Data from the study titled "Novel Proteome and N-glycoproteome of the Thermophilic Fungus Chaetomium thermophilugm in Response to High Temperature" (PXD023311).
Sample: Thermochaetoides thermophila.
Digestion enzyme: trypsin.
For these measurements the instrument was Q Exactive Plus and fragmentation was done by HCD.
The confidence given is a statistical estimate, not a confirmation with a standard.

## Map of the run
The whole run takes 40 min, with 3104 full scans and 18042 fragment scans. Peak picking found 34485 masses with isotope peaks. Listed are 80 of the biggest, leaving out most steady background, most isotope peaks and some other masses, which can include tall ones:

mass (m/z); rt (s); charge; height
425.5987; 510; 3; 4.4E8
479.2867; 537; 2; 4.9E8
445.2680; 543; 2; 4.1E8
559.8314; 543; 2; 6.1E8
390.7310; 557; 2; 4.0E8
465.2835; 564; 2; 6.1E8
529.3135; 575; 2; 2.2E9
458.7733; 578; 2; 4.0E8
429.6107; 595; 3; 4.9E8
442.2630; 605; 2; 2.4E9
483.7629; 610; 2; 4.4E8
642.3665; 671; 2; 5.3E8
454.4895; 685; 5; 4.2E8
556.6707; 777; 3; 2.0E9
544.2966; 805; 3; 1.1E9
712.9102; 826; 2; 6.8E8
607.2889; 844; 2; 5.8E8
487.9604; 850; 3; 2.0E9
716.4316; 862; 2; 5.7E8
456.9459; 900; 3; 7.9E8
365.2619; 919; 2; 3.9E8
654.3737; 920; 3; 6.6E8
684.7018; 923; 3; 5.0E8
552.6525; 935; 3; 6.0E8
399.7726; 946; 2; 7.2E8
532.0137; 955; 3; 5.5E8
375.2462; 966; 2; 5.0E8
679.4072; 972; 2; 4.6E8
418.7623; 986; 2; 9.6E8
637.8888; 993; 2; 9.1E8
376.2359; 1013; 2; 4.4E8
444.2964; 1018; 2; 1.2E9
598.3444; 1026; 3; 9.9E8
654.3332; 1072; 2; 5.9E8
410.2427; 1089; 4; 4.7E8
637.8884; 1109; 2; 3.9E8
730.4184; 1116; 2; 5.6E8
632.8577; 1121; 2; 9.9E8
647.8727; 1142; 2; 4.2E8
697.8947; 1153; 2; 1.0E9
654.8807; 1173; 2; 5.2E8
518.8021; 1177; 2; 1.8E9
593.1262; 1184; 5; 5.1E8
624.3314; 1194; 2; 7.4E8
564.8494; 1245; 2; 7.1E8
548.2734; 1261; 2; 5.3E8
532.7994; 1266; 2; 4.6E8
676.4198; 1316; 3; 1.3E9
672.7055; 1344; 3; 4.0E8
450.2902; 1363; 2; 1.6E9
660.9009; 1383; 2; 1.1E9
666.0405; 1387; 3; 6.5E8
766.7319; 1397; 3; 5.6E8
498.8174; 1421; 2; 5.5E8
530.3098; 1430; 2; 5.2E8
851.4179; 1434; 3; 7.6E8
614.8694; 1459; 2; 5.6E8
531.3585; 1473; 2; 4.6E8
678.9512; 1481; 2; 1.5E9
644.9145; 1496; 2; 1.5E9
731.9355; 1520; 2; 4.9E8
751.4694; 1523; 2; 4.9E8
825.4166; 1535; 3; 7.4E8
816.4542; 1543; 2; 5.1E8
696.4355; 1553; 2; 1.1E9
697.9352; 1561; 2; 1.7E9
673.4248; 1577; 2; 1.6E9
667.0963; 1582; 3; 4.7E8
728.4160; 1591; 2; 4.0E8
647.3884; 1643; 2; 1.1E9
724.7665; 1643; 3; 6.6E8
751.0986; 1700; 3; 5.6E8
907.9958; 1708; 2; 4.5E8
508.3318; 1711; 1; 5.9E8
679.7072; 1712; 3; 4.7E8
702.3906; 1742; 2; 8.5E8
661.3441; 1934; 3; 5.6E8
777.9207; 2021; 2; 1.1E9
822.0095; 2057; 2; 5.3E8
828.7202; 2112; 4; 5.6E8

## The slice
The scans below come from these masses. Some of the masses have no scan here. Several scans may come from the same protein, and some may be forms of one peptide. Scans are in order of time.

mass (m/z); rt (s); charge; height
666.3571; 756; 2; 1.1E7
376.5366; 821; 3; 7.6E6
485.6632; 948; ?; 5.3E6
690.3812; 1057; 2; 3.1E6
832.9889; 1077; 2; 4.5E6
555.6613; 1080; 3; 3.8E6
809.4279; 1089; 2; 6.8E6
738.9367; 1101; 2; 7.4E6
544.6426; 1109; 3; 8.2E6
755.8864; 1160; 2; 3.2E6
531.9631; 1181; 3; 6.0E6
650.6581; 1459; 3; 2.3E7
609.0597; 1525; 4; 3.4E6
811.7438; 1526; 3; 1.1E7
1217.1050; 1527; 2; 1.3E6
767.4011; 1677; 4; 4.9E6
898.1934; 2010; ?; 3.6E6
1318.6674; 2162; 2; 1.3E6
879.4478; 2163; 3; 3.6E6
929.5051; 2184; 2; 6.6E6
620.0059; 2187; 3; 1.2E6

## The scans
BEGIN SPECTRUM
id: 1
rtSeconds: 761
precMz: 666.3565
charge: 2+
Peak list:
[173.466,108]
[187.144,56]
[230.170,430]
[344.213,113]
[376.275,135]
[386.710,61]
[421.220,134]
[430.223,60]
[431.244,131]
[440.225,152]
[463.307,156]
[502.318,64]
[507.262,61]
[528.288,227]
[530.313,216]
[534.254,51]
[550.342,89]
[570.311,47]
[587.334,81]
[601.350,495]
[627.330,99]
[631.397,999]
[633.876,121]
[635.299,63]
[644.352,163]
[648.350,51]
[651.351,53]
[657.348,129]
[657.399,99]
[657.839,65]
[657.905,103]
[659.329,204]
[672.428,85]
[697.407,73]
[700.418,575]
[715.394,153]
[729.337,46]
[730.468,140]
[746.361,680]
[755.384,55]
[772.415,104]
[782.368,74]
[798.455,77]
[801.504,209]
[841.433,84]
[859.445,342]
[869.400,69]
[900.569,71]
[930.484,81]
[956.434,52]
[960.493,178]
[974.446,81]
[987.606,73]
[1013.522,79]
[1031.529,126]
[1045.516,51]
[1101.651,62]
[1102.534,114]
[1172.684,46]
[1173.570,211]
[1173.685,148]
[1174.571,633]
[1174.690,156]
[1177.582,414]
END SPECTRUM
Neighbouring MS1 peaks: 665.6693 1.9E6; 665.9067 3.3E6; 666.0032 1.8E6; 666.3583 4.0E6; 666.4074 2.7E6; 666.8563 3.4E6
Fragment ions:
m/z 230.17: intact tag
m/z 463.31: y(2)
m/z 376.28: y(1)
m/z 657.35: prec-H2O^2
m/z 550.34: y(3)
m/z 798.46: y(5)
m/z 782.37: b(5)
m/z 697.41: y(4)
m/z 869.40: b(6)
m/z 657.84: prec-NH3^2
m/z 635.30: b(4)
m/z 956.43: b(7)
m/z 1045.52: y(7)
m/z 534.25: b(3)
What it could be: {"[TMT6plex]-GSC[Carbamidomethyl]TFSSK[TMT6plex]": 0.90}
From: Peptide hydrolase (CTHT_0000910, G0RYX4, Chaetomium thermophilum)

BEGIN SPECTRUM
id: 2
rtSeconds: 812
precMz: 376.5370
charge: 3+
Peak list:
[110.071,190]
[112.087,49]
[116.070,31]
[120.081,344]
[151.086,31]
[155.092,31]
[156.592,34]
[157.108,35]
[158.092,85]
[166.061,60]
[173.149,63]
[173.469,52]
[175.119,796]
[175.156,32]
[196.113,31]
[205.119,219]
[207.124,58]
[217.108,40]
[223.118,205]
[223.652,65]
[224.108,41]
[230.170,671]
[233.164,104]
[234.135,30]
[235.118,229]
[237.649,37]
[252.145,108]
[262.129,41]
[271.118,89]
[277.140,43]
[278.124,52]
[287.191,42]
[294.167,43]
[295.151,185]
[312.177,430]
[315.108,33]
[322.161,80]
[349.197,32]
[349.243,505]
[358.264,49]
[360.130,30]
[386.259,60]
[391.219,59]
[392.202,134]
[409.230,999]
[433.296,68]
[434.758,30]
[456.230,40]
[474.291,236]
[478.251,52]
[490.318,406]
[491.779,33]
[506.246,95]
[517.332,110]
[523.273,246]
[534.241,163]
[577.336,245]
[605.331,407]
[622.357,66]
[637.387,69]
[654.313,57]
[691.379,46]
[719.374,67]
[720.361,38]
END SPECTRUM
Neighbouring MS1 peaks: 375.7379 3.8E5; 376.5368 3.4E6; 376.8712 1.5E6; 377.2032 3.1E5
Fragment ions:
m/z 409.23: y(3)
m/z 175.12: y(1)
m/z 230.17: intact tag
m/z 349.24: a(1)
m/z 312.18: y(2)
m/z 605.33: b(3)
m/z 120.08: immonium F
m/z 523.27: y(4)
m/z 577.34: a(3)
m/z 474.29: b(2)
m/z 235.12: int(PH)
m/z 205.12: y(3)^2
m/z 110.07: immonium H
m/z 295.15: y(2)-NH3
m/z 392.20: y(3)-NH3
m/z 506.25: y(4)-NH3
m/z 158.09: y(1)-NH3
m/z 719.37: b(4)
m/z 391.22: y(3)-H2O
m/z 207.12: int(PH-CO)
m/z 654.31: y(5)
m/z 112.09: immonium R-NH3
m/z 691.38: a(4)
m/z 294.17: y(2)-H2O
m/z 157.11: y(1)-H2O
m/z 156.59: y(2)^2
What it could be: {"[TMT6plex]-FPMNPHR": 0.98}
From: 26S proteasome regulatory subunit-like protein (CTHT_0016490, G0S2A0, Chaetomium thermophilum)

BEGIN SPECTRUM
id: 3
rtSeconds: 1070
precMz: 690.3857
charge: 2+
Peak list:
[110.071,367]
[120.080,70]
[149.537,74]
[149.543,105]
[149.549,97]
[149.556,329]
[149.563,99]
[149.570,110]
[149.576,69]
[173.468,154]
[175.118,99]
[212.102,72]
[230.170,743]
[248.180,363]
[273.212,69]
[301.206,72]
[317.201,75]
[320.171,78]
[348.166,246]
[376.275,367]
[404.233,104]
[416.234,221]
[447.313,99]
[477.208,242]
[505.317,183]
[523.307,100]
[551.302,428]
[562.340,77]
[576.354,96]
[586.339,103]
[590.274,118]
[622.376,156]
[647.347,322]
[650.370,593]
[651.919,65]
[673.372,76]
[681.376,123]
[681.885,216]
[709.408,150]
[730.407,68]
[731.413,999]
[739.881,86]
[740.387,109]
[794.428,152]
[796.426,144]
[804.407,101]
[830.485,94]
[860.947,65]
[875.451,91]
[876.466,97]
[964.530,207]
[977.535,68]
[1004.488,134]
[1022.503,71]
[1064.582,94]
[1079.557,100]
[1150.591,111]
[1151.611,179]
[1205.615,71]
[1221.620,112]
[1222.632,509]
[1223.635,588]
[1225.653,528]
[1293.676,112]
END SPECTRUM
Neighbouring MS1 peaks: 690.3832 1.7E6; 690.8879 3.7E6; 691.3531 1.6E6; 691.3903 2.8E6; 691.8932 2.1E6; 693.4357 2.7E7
Fragment ions:
m/z 230.17: intact tag
m/z 376.28: y(1)
m/z 416.23: b(2)
m/z 964.53: y(7)
m/z 505.32: y(2)
m/z 794.43: y(5)
m/z 1004.49: b(8)
m/z 681.38: prec-H2O^2
m/z 586.34: b(4)
m/z 804.41: b(6)
m/z 1079.56: y(8)
m/z 576.35: y(3)
m/z 875.45: b(7)
m/z 673.37: b(5)
m/z 301.21: b(1)
m/z 273.21: a(1)
What it could be: {"[TMT6plex]-ADGLSMAEK[TMT6plex]": 0.99}
From: DNA topoisomerase I (CTHT_0057730, G0SCM2, Chaetomium thermophilum)

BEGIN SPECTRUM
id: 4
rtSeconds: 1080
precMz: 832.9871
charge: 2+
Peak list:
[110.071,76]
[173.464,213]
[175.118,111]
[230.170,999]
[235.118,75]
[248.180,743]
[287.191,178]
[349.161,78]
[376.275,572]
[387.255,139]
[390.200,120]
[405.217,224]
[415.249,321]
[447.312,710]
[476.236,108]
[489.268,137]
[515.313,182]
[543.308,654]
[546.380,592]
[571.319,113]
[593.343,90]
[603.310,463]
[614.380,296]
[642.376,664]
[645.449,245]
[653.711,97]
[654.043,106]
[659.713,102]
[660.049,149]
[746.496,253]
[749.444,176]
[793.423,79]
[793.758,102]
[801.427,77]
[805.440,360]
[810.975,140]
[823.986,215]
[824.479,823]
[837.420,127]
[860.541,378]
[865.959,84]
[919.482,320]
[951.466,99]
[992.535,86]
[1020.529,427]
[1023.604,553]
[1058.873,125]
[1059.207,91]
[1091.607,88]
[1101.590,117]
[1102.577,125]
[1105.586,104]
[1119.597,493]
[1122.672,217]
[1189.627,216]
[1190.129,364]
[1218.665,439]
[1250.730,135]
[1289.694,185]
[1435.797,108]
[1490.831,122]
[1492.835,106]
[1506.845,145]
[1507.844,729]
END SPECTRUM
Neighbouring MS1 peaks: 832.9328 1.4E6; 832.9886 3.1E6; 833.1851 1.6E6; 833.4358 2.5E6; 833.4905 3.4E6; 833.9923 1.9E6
Fragment ions:
m/z 230.17: intact tag
m/z 824.48: prec-NH3^2
m/z 447.31: y(2)
m/z 642.38: b(4)
m/z 543.31: b(3)
m/z 546.38: y(3)
m/z 376.28: y(1)
m/z 1023.60: y(7)
m/z 1119.60: b(8)
m/z 1218.67: b(9)
m/z 1020.53: b(7)
m/z 860.54: y(6)
m/z 805.44: b(5)
m/z 415.25: b(2)
m/z 919.48: b(6)
m/z 614.38: a(4)
m/z 746.50: y(5)
m/z 645.45: y(4)
m/z 1122.67: y(8)
m/z 823.99: prec-H2O^2
m/z 1289.69: b(10)
m/z 515.31: a(3)
m/z 287.19: b(1)
m/z 387.26: a(2)
m/z 1250.73: y(9)
m/z 1102.58: b(8)-NH3
m/z 1101.59: b(8)-H2O
m/z 1091.61: a(8)
m/z 992.54: a(7)
What it could be: {"[TMT6plex]-GQQVYNTVVAK[TMT6plex]": 0.99}
From: Carboxylic ester hydrolase (CTHT_0020750, G0S3E7, Chaetomium thermophilum)

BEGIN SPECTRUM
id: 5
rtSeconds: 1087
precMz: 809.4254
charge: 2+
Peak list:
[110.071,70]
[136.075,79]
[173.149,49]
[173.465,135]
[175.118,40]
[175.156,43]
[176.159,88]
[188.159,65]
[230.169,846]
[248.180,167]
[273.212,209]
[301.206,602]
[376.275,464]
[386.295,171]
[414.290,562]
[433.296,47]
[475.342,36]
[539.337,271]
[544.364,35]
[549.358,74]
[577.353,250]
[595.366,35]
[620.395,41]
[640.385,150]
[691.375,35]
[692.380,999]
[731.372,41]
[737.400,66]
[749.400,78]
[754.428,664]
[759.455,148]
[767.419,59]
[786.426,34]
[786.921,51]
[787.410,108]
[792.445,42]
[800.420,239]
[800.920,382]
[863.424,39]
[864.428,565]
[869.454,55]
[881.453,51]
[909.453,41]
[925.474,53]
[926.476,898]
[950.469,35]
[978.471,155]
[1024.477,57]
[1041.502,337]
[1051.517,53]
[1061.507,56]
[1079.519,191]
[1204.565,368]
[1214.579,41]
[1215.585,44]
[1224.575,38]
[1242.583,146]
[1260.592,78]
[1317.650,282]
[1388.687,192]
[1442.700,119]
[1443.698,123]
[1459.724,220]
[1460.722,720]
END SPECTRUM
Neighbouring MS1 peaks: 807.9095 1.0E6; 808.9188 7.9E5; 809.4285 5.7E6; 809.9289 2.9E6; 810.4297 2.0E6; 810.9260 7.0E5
Fragment ions:
m/z 692.38: b(4)
m/z 926.48: y(6)
m/z 230.17: intact tag
m/z 754.43: y(4)
m/z 301.21: b(1)
m/z 864.43: b(6)
m/z 414.29: b(2)
m/z 376.28: y(1)
m/z 800.92: prec-NH3^2
m/z 1204.57: y(8)
m/z 1041.50: y(7)
m/z 1317.65: y(9)
m/z 539.34: y(2)
m/z 577.35: b(3)
m/z 800.42: prec-H2O^2
m/z 273.21: a(1)
m/z 1079.52: b(8)
m/z 386.30: a(2)
m/z 978.47: b(7)
m/z 640.39: y(3)
m/z 1242.58: b(9)
m/z 136.08: immonium Y
m/z 749.40: b(5)
m/z 549.36: a(3)
m/z 737.40: y(4)-NH3
m/z 1024.48: y(7)-NH3
m/z 1061.51: b(8)-H2O
m/z 869.45: y(5)
m/z 1051.52: a(8)
m/z 1215.59: a(9) M+1
m/z 909.45: y(6)-NH3
m/z 1214.58: a(9)
m/z 1224.58: b(9)-H2O
m/z 950.47: a(7)
What it could be: {"[TMT6plex]-ALYDGDNTYK[TMT6plex]": 0.99}
From: Carboxylic ester hydrolase (CTHT_0020750, G0S3E7, Chaetomium thermophilum)

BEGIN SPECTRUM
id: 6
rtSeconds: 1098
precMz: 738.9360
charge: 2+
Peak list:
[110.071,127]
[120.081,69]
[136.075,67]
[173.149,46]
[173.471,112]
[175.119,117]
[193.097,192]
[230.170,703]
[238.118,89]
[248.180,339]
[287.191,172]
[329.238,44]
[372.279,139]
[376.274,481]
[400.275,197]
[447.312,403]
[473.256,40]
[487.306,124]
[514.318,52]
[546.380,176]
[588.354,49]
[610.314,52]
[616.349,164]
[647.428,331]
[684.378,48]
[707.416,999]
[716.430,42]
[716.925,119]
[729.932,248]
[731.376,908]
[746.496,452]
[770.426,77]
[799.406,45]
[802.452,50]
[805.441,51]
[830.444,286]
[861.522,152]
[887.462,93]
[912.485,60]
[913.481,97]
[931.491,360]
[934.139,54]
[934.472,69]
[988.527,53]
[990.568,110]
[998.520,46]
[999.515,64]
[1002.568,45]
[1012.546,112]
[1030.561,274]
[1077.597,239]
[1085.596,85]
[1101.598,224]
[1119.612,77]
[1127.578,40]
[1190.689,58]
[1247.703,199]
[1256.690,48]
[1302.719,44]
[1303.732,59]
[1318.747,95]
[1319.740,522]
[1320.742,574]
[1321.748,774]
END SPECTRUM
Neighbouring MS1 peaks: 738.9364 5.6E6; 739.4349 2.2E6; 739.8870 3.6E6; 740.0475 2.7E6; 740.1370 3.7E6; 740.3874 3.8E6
Fragment ions:
m/z 731.38: b(5)
m/z 230.17: intact tag
m/z 376.27: y(1)
m/z 746.50: y(5)
m/z 447.31: y(2)
m/z 931.49: b(7)
m/z 647.43: y(4)
m/z 830.44: b(6)
m/z 1030.56: b(8)
m/z 729.93: prec-H2O^2
m/z 1077.60: y(8)
m/z 1101.60: b(9)
m/z 400.28: b(2)
m/z 546.38: y(3)
m/z 287.19: b(1)
m/z 616.35: b(4)
m/z 861.52: y(6)
m/z 372.28: a(2)
m/z 487.31: b(3)
m/z 1012.55: b(8)-H2O
m/z 990.57: y(7)
m/z 913.48: b(7)-H2O
m/z 1190.69: y(9)
m/z 802.45: a(6)
m/z 588.35: a(4)
m/z 1002.57: a(8)
What it could be: {"[TMT6plex]-GLSEDVTVAK[TMT6plex]": 0.99}
From: 116 kDa u5 small nuclear ribonucleoprotein component-like protein (CTHT_0054900, G0SBV2, Chaetomium thermophilum)

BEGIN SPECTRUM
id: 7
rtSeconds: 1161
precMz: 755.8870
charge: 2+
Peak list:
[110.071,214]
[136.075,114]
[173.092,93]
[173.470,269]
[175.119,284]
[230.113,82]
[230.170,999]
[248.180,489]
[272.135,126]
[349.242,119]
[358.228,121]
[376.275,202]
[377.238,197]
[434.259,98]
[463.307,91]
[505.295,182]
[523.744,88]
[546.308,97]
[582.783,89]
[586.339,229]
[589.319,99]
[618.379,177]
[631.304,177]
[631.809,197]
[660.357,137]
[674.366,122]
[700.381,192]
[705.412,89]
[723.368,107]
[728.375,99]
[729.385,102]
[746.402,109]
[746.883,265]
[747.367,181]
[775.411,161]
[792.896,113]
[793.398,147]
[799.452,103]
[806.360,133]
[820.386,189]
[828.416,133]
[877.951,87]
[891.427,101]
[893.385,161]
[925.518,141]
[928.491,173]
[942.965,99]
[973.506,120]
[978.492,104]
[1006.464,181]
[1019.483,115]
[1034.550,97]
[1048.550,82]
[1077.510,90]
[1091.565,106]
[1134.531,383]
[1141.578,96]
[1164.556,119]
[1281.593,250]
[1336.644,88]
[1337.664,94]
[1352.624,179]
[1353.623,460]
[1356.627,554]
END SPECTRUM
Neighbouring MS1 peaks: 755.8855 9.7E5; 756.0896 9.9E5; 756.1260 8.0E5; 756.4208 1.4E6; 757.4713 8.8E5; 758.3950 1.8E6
Fragment ions:
m/z 230.17: intact tag
m/z 1134.53: y(13)
m/z 175.12: y(1)
m/z 746.88: prec-H2O^2
m/z 377.24: b(1)
m/z 505.30: b(3)
m/z 1006.46: y(11)
m/z 747.37: prec-NH3^2
m/z 618.38: b(4)
m/z 893.39: y(10)
m/z 806.36: y(9)
m/z 272.14: y(3)-NH3
m/z 349.24: a(1)
m/z 1091.57: b(10)
m/z 434.26: b(2)
m/z 1034.55: b(9)
m/z 1077.51: y(12)
m/z 705.41: b(5)
m/z 1336.64: b(13)
What it could be: {"[TMT6plex]-FGALSGSGQGMGGR": 0.99}
From: Nucleoporin AMO1 (AMO1, G0S381, Chaetomium thermophilum)

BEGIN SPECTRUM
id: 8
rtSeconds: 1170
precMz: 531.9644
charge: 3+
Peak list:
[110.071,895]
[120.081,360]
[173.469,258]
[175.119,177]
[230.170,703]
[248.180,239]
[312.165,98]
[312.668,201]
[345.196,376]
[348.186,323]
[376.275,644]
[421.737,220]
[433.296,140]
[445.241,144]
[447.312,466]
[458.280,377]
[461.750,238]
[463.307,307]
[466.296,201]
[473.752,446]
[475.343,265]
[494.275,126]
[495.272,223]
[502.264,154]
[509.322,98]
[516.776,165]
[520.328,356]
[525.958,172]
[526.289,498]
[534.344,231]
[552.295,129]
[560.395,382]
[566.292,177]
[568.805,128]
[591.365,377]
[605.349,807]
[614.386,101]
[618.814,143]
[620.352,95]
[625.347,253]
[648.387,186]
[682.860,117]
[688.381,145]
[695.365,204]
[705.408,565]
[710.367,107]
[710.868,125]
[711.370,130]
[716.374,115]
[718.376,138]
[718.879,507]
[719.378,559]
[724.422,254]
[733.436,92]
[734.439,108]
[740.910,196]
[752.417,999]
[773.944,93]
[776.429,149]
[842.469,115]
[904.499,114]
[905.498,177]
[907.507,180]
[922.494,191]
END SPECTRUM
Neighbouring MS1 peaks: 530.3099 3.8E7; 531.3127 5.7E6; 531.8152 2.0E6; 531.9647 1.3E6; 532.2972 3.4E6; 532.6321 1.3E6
Fragment ions: none
What it could be: unassigned

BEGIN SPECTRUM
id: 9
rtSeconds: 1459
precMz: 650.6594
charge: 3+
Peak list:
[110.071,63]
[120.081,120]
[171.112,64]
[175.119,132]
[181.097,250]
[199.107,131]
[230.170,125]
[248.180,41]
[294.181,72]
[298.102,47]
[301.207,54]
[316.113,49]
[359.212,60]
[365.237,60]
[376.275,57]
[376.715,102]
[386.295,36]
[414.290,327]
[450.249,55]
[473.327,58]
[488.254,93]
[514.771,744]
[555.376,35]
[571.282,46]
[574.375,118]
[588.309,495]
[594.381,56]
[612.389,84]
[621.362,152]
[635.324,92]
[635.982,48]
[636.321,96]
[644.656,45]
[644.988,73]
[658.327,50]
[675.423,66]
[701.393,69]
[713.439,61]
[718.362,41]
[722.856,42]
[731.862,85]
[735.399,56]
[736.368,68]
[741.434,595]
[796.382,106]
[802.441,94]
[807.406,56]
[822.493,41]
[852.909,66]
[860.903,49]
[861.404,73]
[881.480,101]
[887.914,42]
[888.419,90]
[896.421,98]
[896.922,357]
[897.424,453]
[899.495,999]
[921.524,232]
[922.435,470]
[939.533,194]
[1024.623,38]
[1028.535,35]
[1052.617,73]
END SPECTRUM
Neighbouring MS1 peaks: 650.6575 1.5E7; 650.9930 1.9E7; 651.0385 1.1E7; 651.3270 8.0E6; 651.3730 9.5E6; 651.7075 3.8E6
Fragment ions: none
What it could be: unknown
Seems to contain ions of: [TMT6plex]-AIPTEPTIPTIPSAASR, charge 3, m/z 651.04; its peaks: y(1) 175.12, b(2) 414.29, y(6) 588.31, b(4) 612.39, y(7) 701.39, b(5) 741.43, y(8) 802.44, y(9) 899.50, b(7) 939.53, b(8) 1052.62

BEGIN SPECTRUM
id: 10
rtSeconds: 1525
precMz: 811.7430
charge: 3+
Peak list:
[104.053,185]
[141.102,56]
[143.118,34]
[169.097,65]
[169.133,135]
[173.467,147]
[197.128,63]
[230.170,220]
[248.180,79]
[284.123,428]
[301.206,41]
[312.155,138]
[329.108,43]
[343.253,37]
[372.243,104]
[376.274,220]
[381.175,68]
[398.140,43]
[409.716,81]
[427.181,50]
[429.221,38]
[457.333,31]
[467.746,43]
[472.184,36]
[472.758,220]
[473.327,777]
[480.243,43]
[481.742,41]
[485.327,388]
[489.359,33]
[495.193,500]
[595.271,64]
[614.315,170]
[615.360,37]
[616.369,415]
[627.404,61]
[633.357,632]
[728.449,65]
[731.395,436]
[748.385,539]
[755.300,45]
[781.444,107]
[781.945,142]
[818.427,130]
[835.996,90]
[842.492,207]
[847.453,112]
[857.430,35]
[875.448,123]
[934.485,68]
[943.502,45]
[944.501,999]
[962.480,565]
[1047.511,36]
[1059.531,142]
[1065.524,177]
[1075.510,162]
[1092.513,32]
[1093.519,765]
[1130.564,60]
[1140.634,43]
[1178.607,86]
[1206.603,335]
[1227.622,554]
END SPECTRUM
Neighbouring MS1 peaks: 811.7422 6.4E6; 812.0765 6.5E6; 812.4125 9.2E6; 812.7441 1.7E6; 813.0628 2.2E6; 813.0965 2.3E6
Fragment ions:
m/z 944.50: y(6)
m/z 473.33: y(2)
m/z 1093.52: b(9)
m/z 633.36: y(3)
m/z 962.48: b(8)
m/z 1227.62: y(9)
m/z 748.39: y(4)
m/z 731.40: b(5)
m/z 284.12: int(PAD)
m/z 616.37: b(4)
m/z 485.33: b(3)
m/z 1206.60: b(10)
m/z 472.76: y(6)^2
m/z 230.17: intact tag
m/z 376.27: y(1)
m/z 104.05: immonium M
m/z 1065.52: a(9)
m/z 614.32: y(9)^2
m/z 1075.51: b(9)-H2O
m/z 1059.53: y(7)
m/z 312.16: int(DPV)
m/z 169.13: int(PV-CO)
m/z 818.43: b(6)
m/z 875.45: b(7)
m/z 847.45: y(5)
m/z 372.24: b(2)
m/z 1178.61: a(10)
m/z 381.18: int(PADP)
m/z 934.49: a(8)
m/z 169.10: int(PA)
m/z 595.27: int(PADPVD)
m/z 197.13: int(PV)
m/z 1130.56: y(8)
m/z 141.10: int(PA-CO)
m/z 427.18: int(DPVD)
m/z 480.24: int(PADPV)
m/z 301.21: b(1)
m/z 472.18: int(PVDC[Carbamidomethyl])
m/z 857.43: b(7)-H2O
m/z 457.33: a(3)
What it could be: {"[TMT6plex]-AAIMN[Deamidated]SGSMIPADPVDC[Carbamidomethyl]PK[TMT6plex]": 0.99}
From: Carboxylic ester hydrolase (CTHT_0020750, G0S3E7, Chaetomium thermophilum)

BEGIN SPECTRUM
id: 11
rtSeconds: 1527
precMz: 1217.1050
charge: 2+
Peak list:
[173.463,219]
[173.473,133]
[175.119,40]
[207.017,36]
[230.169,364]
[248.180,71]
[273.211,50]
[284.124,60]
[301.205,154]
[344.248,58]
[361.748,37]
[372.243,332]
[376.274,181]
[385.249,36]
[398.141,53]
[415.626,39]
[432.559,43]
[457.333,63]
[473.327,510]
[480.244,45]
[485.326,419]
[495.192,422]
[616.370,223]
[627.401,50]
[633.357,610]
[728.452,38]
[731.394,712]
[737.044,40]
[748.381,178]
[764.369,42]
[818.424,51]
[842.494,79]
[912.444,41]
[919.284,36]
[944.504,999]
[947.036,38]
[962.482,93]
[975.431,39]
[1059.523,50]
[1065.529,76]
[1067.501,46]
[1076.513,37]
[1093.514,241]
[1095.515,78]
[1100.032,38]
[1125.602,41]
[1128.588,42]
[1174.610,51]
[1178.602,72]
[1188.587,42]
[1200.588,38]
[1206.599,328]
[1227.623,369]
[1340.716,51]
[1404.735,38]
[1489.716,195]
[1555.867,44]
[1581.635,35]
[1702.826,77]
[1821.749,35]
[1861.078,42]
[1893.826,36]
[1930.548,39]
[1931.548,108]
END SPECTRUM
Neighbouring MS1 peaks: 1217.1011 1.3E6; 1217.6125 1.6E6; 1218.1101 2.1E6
The same neutral mass as scan 10, at another charge and at about the same time. Shared peaks include that scan's b(10), y(1), y(2), y(3), y(4), y(6), y(7) and y(9).
Fragment ions:
m/z 944.50: y(6)
m/z 731.39: b(5)
m/z 633.36: y(3)
m/z 473.33: y(2)
m/z 485.33: b(3)
m/z 1227.62: y(9)
m/z 230.17: intact tag
m/z 372.24: b(2)
m/z 1206.60: b(10)
m/z 1093.51: b(9)
m/z 616.37: b(4)
m/z 1489.72: b(13)
m/z 376.27: y(1)
m/z 748.38: y(4)
m/z 301.21: b(1)
m/z 962.48: b(8)
m/z 1702.83: y(14)
m/z 1065.53: a(9)
m/z 1178.60: a(10)
m/z 457.33: a(3)
m/z 284.12: int(PAD)
m/z 344.25: a(2)
m/z 818.42: b(6)
m/z 1059.52: y(7)
m/z 273.21: a(1)
m/z 480.24: int(PADPV)
m/z 1188.59: b(10)-H2O
What it could be: {"[TMT6plex]-AAIMN[Deamidated]SGSMIPADPVDC[Carbamidomethyl]PK[TMT6plex]": 0.90}
From: Carboxylic ester hydrolase (CTHT_0020750, G0S3E7, Chaetomium thermophilum)

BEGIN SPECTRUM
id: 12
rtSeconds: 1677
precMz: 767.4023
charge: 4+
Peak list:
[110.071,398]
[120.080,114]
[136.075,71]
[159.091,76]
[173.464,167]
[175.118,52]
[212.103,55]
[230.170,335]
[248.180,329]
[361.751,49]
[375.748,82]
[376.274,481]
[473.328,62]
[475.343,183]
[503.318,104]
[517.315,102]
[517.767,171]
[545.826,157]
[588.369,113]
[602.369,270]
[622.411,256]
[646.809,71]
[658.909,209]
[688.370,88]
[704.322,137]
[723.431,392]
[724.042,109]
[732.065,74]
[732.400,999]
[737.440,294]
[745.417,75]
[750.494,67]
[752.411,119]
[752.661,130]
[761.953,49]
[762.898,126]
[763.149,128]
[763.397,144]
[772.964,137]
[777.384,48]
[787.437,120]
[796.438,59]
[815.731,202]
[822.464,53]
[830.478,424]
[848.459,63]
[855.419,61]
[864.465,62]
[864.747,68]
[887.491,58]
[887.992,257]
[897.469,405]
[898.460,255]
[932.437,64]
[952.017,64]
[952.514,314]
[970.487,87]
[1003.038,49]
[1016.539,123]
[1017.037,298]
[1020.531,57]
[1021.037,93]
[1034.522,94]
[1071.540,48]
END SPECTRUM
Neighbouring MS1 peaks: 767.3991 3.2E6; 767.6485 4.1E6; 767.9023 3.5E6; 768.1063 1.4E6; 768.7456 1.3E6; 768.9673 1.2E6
Fragment ions:
m/z 376.27: y(1)
m/z 830.48: b(10)^2
m/z 897.47: y(5)
m/z 110.07: immonium H
m/z 723.43: b(8)^2
m/z 230.17: intact tag
m/z 952.51: b(12)^2
m/z 1017.04: b(13)^2
m/z 737.44: y(4)
m/z 602.37: b(6)^2
m/z 887.99: b(11)^2
m/z 622.41: y(3)
m/z 658.91: b(7)^2
m/z 815.73: b(16)^3
m/z 475.34: y(2)
m/z 517.77: y(6)^2
m/z 545.83: b(5)^2
m/z 763.40: prec-NH3^4 M+1
m/z 772.96: b(9)^2
m/z 704.32: y(9)^2
m/z 763.15: prec-NH3^4
m/z 762.90: prec-H2O^4
m/z 120.08: immonium F
m/z 724.04: b(14)^3
m/z 517.32: b(4)^2
m/z 1034.52: y(6)
m/z 375.75: b(2)^2
m/z 159.09: immonium W
m/z 646.81: y(8)^2
m/z 136.08: immonium Y
m/z 864.75: b(17)^3
m/z 750.49: b(2)
m/z 932.44: y(13)^2
m/z 777.38: b(15)^3
What it could be: {"[TMT6plex]-K[TMT6plex]YPWGIIEVDN[Deamidated]EEHC[Carbamidomethyl]DFVK[TMT6plex]": 0.98}
From: Septin-like protein (CTHT_0032480, G0S572, Chaetomium thermophilum)

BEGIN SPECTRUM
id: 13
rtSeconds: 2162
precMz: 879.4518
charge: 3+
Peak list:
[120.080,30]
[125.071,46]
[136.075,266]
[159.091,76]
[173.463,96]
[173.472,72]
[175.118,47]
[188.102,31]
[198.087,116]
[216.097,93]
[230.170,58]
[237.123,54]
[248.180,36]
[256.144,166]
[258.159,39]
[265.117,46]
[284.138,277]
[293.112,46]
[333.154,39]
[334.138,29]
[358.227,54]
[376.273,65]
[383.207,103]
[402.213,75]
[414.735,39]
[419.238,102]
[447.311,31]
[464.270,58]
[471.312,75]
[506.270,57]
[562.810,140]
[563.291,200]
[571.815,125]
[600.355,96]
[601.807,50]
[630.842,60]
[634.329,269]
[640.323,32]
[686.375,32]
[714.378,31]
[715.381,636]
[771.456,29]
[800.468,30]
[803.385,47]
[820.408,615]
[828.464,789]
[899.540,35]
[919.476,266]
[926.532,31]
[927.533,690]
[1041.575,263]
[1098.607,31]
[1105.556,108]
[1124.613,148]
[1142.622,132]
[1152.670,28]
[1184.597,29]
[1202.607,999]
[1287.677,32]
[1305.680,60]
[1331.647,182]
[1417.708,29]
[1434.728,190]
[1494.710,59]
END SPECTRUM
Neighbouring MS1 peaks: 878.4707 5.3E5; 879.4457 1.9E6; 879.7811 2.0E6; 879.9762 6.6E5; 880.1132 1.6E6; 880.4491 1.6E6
Fragment ions:
m/z 1202.61: y(10)
m/z 828.46: b(5)
m/z 927.53: b(6)
m/z 715.38: b(4)
m/z 820.41: y(7)
m/z 284.14: int(PW)
m/z 634.33: y(6)
m/z 136.08: immonium Y
m/z 919.48: y(8)
m/z 1041.58: b(7)
m/z 563.29: y(5)
m/z 1434.73: b(10)
m/z 1331.65: y(11)
m/z 256.14: int(PW-CO)
m/z 1124.61: b(8)-H2O
m/z 1142.62: b(8)
m/z 198.09: int(NT-H2O)
m/z 1105.56: y(9)
m/z 383.21: int(PWV)
m/z 419.24: y(3)
m/z 600.36: b(3)
m/z 216.10: int(NT)
m/z 159.09: immonium W
m/z 471.31: b(2)
m/z 402.21: y(3)-NH3
m/z 1305.68: b(9)
m/z 1494.71: y(12)
m/z 230.17: intact tag
m/z 506.27: y(4)
m/z 358.23: b(1)
m/z 237.12: int(TY-CO)
m/z 601.81: y(10)^2
m/z 175.12: y(1)
m/z 803.39: y(7)-NH3
m/z 265.12: int(TY)
m/z 293.11: int(YE)
m/z 899.54: a(6)
m/z 640.32: int(PWVWA)
m/z 1287.68: b(9)-H2O
m/z 188.10: int(NT-CO)
m/z 800.47: a(5)
m/z 120.08: immonium F
m/z 1417.71: b(10)-NH3
m/z 1184.60: y(10)-H2O
What it could be: {"[TMT6plex]-QLEDLVNTYEPWVWAGSPFR": 0.99}
From: Carboxylic ester hydrolase (CTHT_0020750, G0S3E7, Chaetomium thermophilum)

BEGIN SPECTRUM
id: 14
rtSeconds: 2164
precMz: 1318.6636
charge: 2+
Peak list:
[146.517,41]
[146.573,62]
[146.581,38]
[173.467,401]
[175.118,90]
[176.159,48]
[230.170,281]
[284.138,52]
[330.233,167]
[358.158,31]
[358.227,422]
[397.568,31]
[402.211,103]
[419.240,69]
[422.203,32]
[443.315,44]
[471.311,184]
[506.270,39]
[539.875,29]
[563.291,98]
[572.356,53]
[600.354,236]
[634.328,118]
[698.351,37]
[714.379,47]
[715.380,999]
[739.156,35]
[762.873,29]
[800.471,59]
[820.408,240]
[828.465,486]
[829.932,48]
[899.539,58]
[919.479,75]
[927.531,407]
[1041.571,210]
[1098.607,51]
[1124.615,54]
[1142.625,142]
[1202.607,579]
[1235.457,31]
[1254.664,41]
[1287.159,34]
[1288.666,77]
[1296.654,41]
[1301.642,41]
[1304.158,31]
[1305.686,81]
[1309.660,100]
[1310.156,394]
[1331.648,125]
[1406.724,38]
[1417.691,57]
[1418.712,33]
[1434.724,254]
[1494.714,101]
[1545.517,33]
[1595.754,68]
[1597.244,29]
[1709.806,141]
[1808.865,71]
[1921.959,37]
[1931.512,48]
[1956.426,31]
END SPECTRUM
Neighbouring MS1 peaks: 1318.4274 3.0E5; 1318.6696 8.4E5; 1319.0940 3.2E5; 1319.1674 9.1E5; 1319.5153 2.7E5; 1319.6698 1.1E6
Same neutral mass as scan 13, in a different charge state and at about the same time. The peaks in common include that scan's y(4), y(5), y(6), y(7), y(8), y(10), y(11) and y(12).
Fragment ions:
m/z 715.38: b(4)
m/z 1202.61: y(10)
m/z 828.47: b(5)
m/z 358.23: b(1)
m/z 927.53: b(6)
m/z 1310.16: prec-NH3^2
m/z 230.17: intact tag
m/z 1434.72: b(10)
m/z 820.41: y(7)
m/z 600.35: b(3)
m/z 1041.57: b(7)
m/z 471.31: b(2)
m/z 330.23: a(1)
m/z 1142.63: b(8)
m/z 1709.81: y(14)
m/z 1331.65: y(11)
m/z 634.33: y(6)
m/z 402.21: y(3)-NH3
m/z 1494.71: y(12)
m/z 1309.66: prec-H2O^2
m/z 563.29: y(5)
m/z 175.12: y(1)
m/z 1305.69: b(9)
m/z 1288.67: b(9)-NH3
m/z 919.48: y(8)
m/z 1808.87: y(15)
m/z 419.24: y(3)
m/z 1595.75: y(13)
m/z 800.47: a(5)
m/z 899.54: a(6)
m/z 1417.69: b(10)-NH3
m/z 1124.62: b(8)-H2O
m/z 572.36: a(3)
m/z 284.14: int(PW)
m/z 443.32: a(2)
m/z 506.27: y(4)
m/z 1406.72: a(10)
m/z 1921.96: y(16)
m/z 698.35: b(4)-NH3
m/z 358.16: int(LED)
What it could be: {"[TMT6plex]-QLEDLVNTYEPWVWAGSPFR": 0.99}
From: Carboxylic ester hydrolase (CTHT_0020750, G0S3E7, Chaetomium thermophilum)

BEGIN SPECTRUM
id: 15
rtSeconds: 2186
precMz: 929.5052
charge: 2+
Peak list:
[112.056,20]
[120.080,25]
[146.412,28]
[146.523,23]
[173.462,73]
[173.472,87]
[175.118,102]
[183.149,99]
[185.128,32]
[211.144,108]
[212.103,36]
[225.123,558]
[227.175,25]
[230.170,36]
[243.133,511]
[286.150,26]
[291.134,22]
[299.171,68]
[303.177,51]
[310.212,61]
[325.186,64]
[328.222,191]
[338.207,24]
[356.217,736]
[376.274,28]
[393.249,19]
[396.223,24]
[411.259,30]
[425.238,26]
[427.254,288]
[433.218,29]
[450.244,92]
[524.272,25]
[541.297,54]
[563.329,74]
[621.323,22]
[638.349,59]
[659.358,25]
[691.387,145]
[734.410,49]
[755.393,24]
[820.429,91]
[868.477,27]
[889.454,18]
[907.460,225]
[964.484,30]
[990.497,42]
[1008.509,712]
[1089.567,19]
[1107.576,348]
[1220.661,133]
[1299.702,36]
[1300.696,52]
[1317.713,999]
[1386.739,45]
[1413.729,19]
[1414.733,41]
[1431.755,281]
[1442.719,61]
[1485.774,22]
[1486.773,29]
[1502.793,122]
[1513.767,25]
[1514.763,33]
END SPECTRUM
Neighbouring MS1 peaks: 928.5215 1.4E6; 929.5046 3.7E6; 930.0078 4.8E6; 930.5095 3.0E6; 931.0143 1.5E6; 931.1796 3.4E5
Fragment ions:
m/z 1317.71: y(11)
m/z 356.22: b(3)
m/z 1008.51: y(8)
m/z 225.12: b(2)-H2O
m/z 243.13: b(2)
m/z 1107.58: y(9)
m/z 427.25: b(4)
m/z 1431.76: y(12)
m/z 907.46: y(7)
m/z 328.22: a(3)
m/z 691.39: y(5)
m/z 1220.66: y(10)
m/z 1502.79: y(13)
m/z 211.14: int(PL)
m/z 175.12: y(1)
m/z 183.15: int(PL-CO)
m/z 450.24: y(3)
m/z 820.43: y(6)
m/z 563.33: y(4)
m/z 299.17: int(LAN)
m/z 325.19: int(NPL)
m/z 310.21: int(PLV)
m/z 638.35: b(6)
m/z 541.30: b(5)
m/z 1300.70: y(11)-NH3
m/z 303.18: y(2)
m/z 734.41: b(7)-NH3
m/z 990.50: y(8)-H2O
m/z 1414.73: y(12)-NH3
m/z 1299.70: y(11)-H2O
m/z 212.10: int(NP)
m/z 185.13: int(LA)
m/z 411.26: int(PLVT)
m/z 1486.77: y(13)-NH3 M+1
m/z 433.22: y(3)-NH3
m/z 286.15: y(2)-NH3
m/z 120.08: immonium F
m/z 659.36: y(11)^2
m/z 227.18: int(LL)
m/z 524.27: b(5)-NH3
m/z 338.21: b(3)-H2O
m/z 396.22: int(LANP)
m/z 621.32: b(6)-NH3
m/z 1485.77: y(13)-NH3
m/z 1089.57: y(9)-H2O
m/z 889.45: y(7)-H2O
What it could be: {"[Acetyl]-SLLANPLVTSEQLFQR": 0.99}
From: Cyclin-like domain-containing protein (CTHT_0038670, G0S8N0, Chaetomium thermophilum)

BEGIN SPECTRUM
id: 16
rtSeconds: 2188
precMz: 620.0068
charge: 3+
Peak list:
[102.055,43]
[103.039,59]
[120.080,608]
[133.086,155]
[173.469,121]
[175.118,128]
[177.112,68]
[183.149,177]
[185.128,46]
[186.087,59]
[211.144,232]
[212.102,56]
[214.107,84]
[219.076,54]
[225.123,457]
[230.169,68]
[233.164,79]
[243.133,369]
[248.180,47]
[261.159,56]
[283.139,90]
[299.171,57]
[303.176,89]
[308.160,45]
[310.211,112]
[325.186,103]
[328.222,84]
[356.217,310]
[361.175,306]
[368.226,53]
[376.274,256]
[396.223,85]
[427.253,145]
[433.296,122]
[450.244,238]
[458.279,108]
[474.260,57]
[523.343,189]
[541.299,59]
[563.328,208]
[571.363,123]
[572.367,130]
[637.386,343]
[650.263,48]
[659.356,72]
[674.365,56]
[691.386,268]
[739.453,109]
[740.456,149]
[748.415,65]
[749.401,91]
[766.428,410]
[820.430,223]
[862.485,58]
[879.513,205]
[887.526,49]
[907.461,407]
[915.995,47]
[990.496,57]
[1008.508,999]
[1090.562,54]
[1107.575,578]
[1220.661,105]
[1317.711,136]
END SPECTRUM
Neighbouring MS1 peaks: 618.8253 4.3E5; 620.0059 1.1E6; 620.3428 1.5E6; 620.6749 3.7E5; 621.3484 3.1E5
Same neutral mass as scan 15, in a different charge state and at about the same time. Recurring here: scan 15's y(5), y(6), y(7), y(8), y(9), y(10), y(11) and y(11)^2.
Fragment ions:
m/z 1008.51: y(8)
m/z 120.08: immonium F
m/z 1107.58: y(9)
m/z 225.12: b(2)-H2O
m/z 907.46: y(7)
m/z 243.13: b(2)
m/z 356.22: b(3)
m/z 691.39: y(5)
m/z 450.24: y(3)
m/z 211.14: int(PL)
m/z 820.43: y(6)
m/z 563.33: y(4)
m/z 183.15: int(PL-CO)
m/z 427.25: b(4)
m/z 1317.71: y(11)
m/z 175.12: y(1)
m/z 310.21: int(PLV)
m/z 1220.66: y(10)
m/z 325.19: int(NPL)
m/z 283.14: int(ANP)
m/z 303.18: y(2)
m/z 396.22: int(LANP)
m/z 328.22: a(3)
m/z 233.16: int(LF-CO)
m/z 659.36: y(11)^2
m/z 186.09: int(AN)
m/z 541.30: b(5)
m/z 299.17: int(LAN)
m/z 990.50: y(8)-H2O
m/z 212.10: int(NP)
m/z 261.16: int(LF)
m/z 674.37: y(5)-NH3
m/z 185.13: int(LA)
m/z 102.06: a(1)
What it could be: {"[Acetyl]-SLLANPLVTSEQLFQR": 0.99}
From: Cyclin-like domain-containing protein (CTHT_0038670, G0S8N0, Chaetomium thermophilum)

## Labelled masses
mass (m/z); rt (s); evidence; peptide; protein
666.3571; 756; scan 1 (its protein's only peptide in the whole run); [TMT6plex]-GSC[Carbamidomethyl]TFSSK[TMT6plex]; Peptide hydrolase (G0RYX4) (rests on one peptide)
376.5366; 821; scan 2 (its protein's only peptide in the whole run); [TMT6plex]-FPMNPHR; 26S proteasome regulatory subunit-like protein (G0S2A0) (rests on one peptide)
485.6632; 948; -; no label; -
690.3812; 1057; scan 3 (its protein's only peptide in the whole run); [TMT6plex]-ADGLSMAEK[TMT6plex]; DNA topoisomerase I (G0SCM2) (rests on one peptide)
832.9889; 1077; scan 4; [TMT6plex]-GQQVYNTVVAK[TMT6plex]; Carboxylic ester hydrolase (G0S3E7)
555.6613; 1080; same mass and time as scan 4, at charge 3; [TMT6plex]-GQQVYNTVVAK[TMT6plex]; Carboxylic ester hydrolase (G0S3E7)
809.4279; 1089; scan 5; [TMT6plex]-ALYDGDNTYK[TMT6plex]; Carboxylic ester hydrolase (G0S3E7)
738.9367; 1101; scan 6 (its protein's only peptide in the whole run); [TMT6plex]-GLSEDVTVAK[TMT6plex]; 116 kDa u5 small nuclear ribonucleoprotein component-like protein (G0SBV2) (rests on one peptide)
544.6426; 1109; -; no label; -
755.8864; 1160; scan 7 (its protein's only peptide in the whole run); [TMT6plex]-FGALSGSGQGMGGR; AMO1 (rests on one peptide)
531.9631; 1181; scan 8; no label; -
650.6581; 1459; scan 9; no label; -
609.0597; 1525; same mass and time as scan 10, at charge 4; [TMT6plex]-AAIMN[Deamidated]SGSMIPADPVDC[Carbamidomethyl]PK[TMT6plex]; Carboxylic ester hydrolase (G0S3E7)
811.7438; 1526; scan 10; [TMT6plex]-AAIMN[Deamidated]SGSMIPADPVDC[Carbamidomethyl]PK[TMT6plex]; Carboxylic ester hydrolase (G0S3E7)
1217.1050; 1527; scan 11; [TMT6plex]-AAIMN[Deamidated]SGSMIPADPVDC[Carbamidomethyl]PK[TMT6plex]; Carboxylic ester hydrolase (G0S3E7)
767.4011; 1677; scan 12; [TMT6plex]-K[TMT6plex]YPWGIIEVDN[Deamidated]EEHC[Carbamidomethyl]DFVK[TMT6plex]; Septin-like protein (G0S572)
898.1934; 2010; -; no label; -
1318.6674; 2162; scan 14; [TMT6plex]-QLEDLVNTYEPWVWAGSPFR; Carboxylic ester hydrolase (G0S3E7)
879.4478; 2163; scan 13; [TMT6plex]-QLEDLVNTYEPWVWAGSPFR; Carboxylic ester hydrolase (G0S3E7)
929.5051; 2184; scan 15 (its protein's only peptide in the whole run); [Acetyl]-SLLANPLVTSEQLFQR; Cyclin-like domain-containing protein (G0S8N0) (rests on one peptide)
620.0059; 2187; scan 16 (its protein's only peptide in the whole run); [Acetyl]-SLLANPLVTSEQLFQR; Cyclin-like domain-containing protein (G0S8N0) (rests on one peptide)

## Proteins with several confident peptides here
- Scans 4, 5, 10, 11, 13 and 14: 4 peptides of Carboxylic ester hydrolase (CTHT_0020750, G0S3E7, Chaetomium thermophilum). These scans cover residues 250-259, 266-295 and 404-423 of its 576 residues.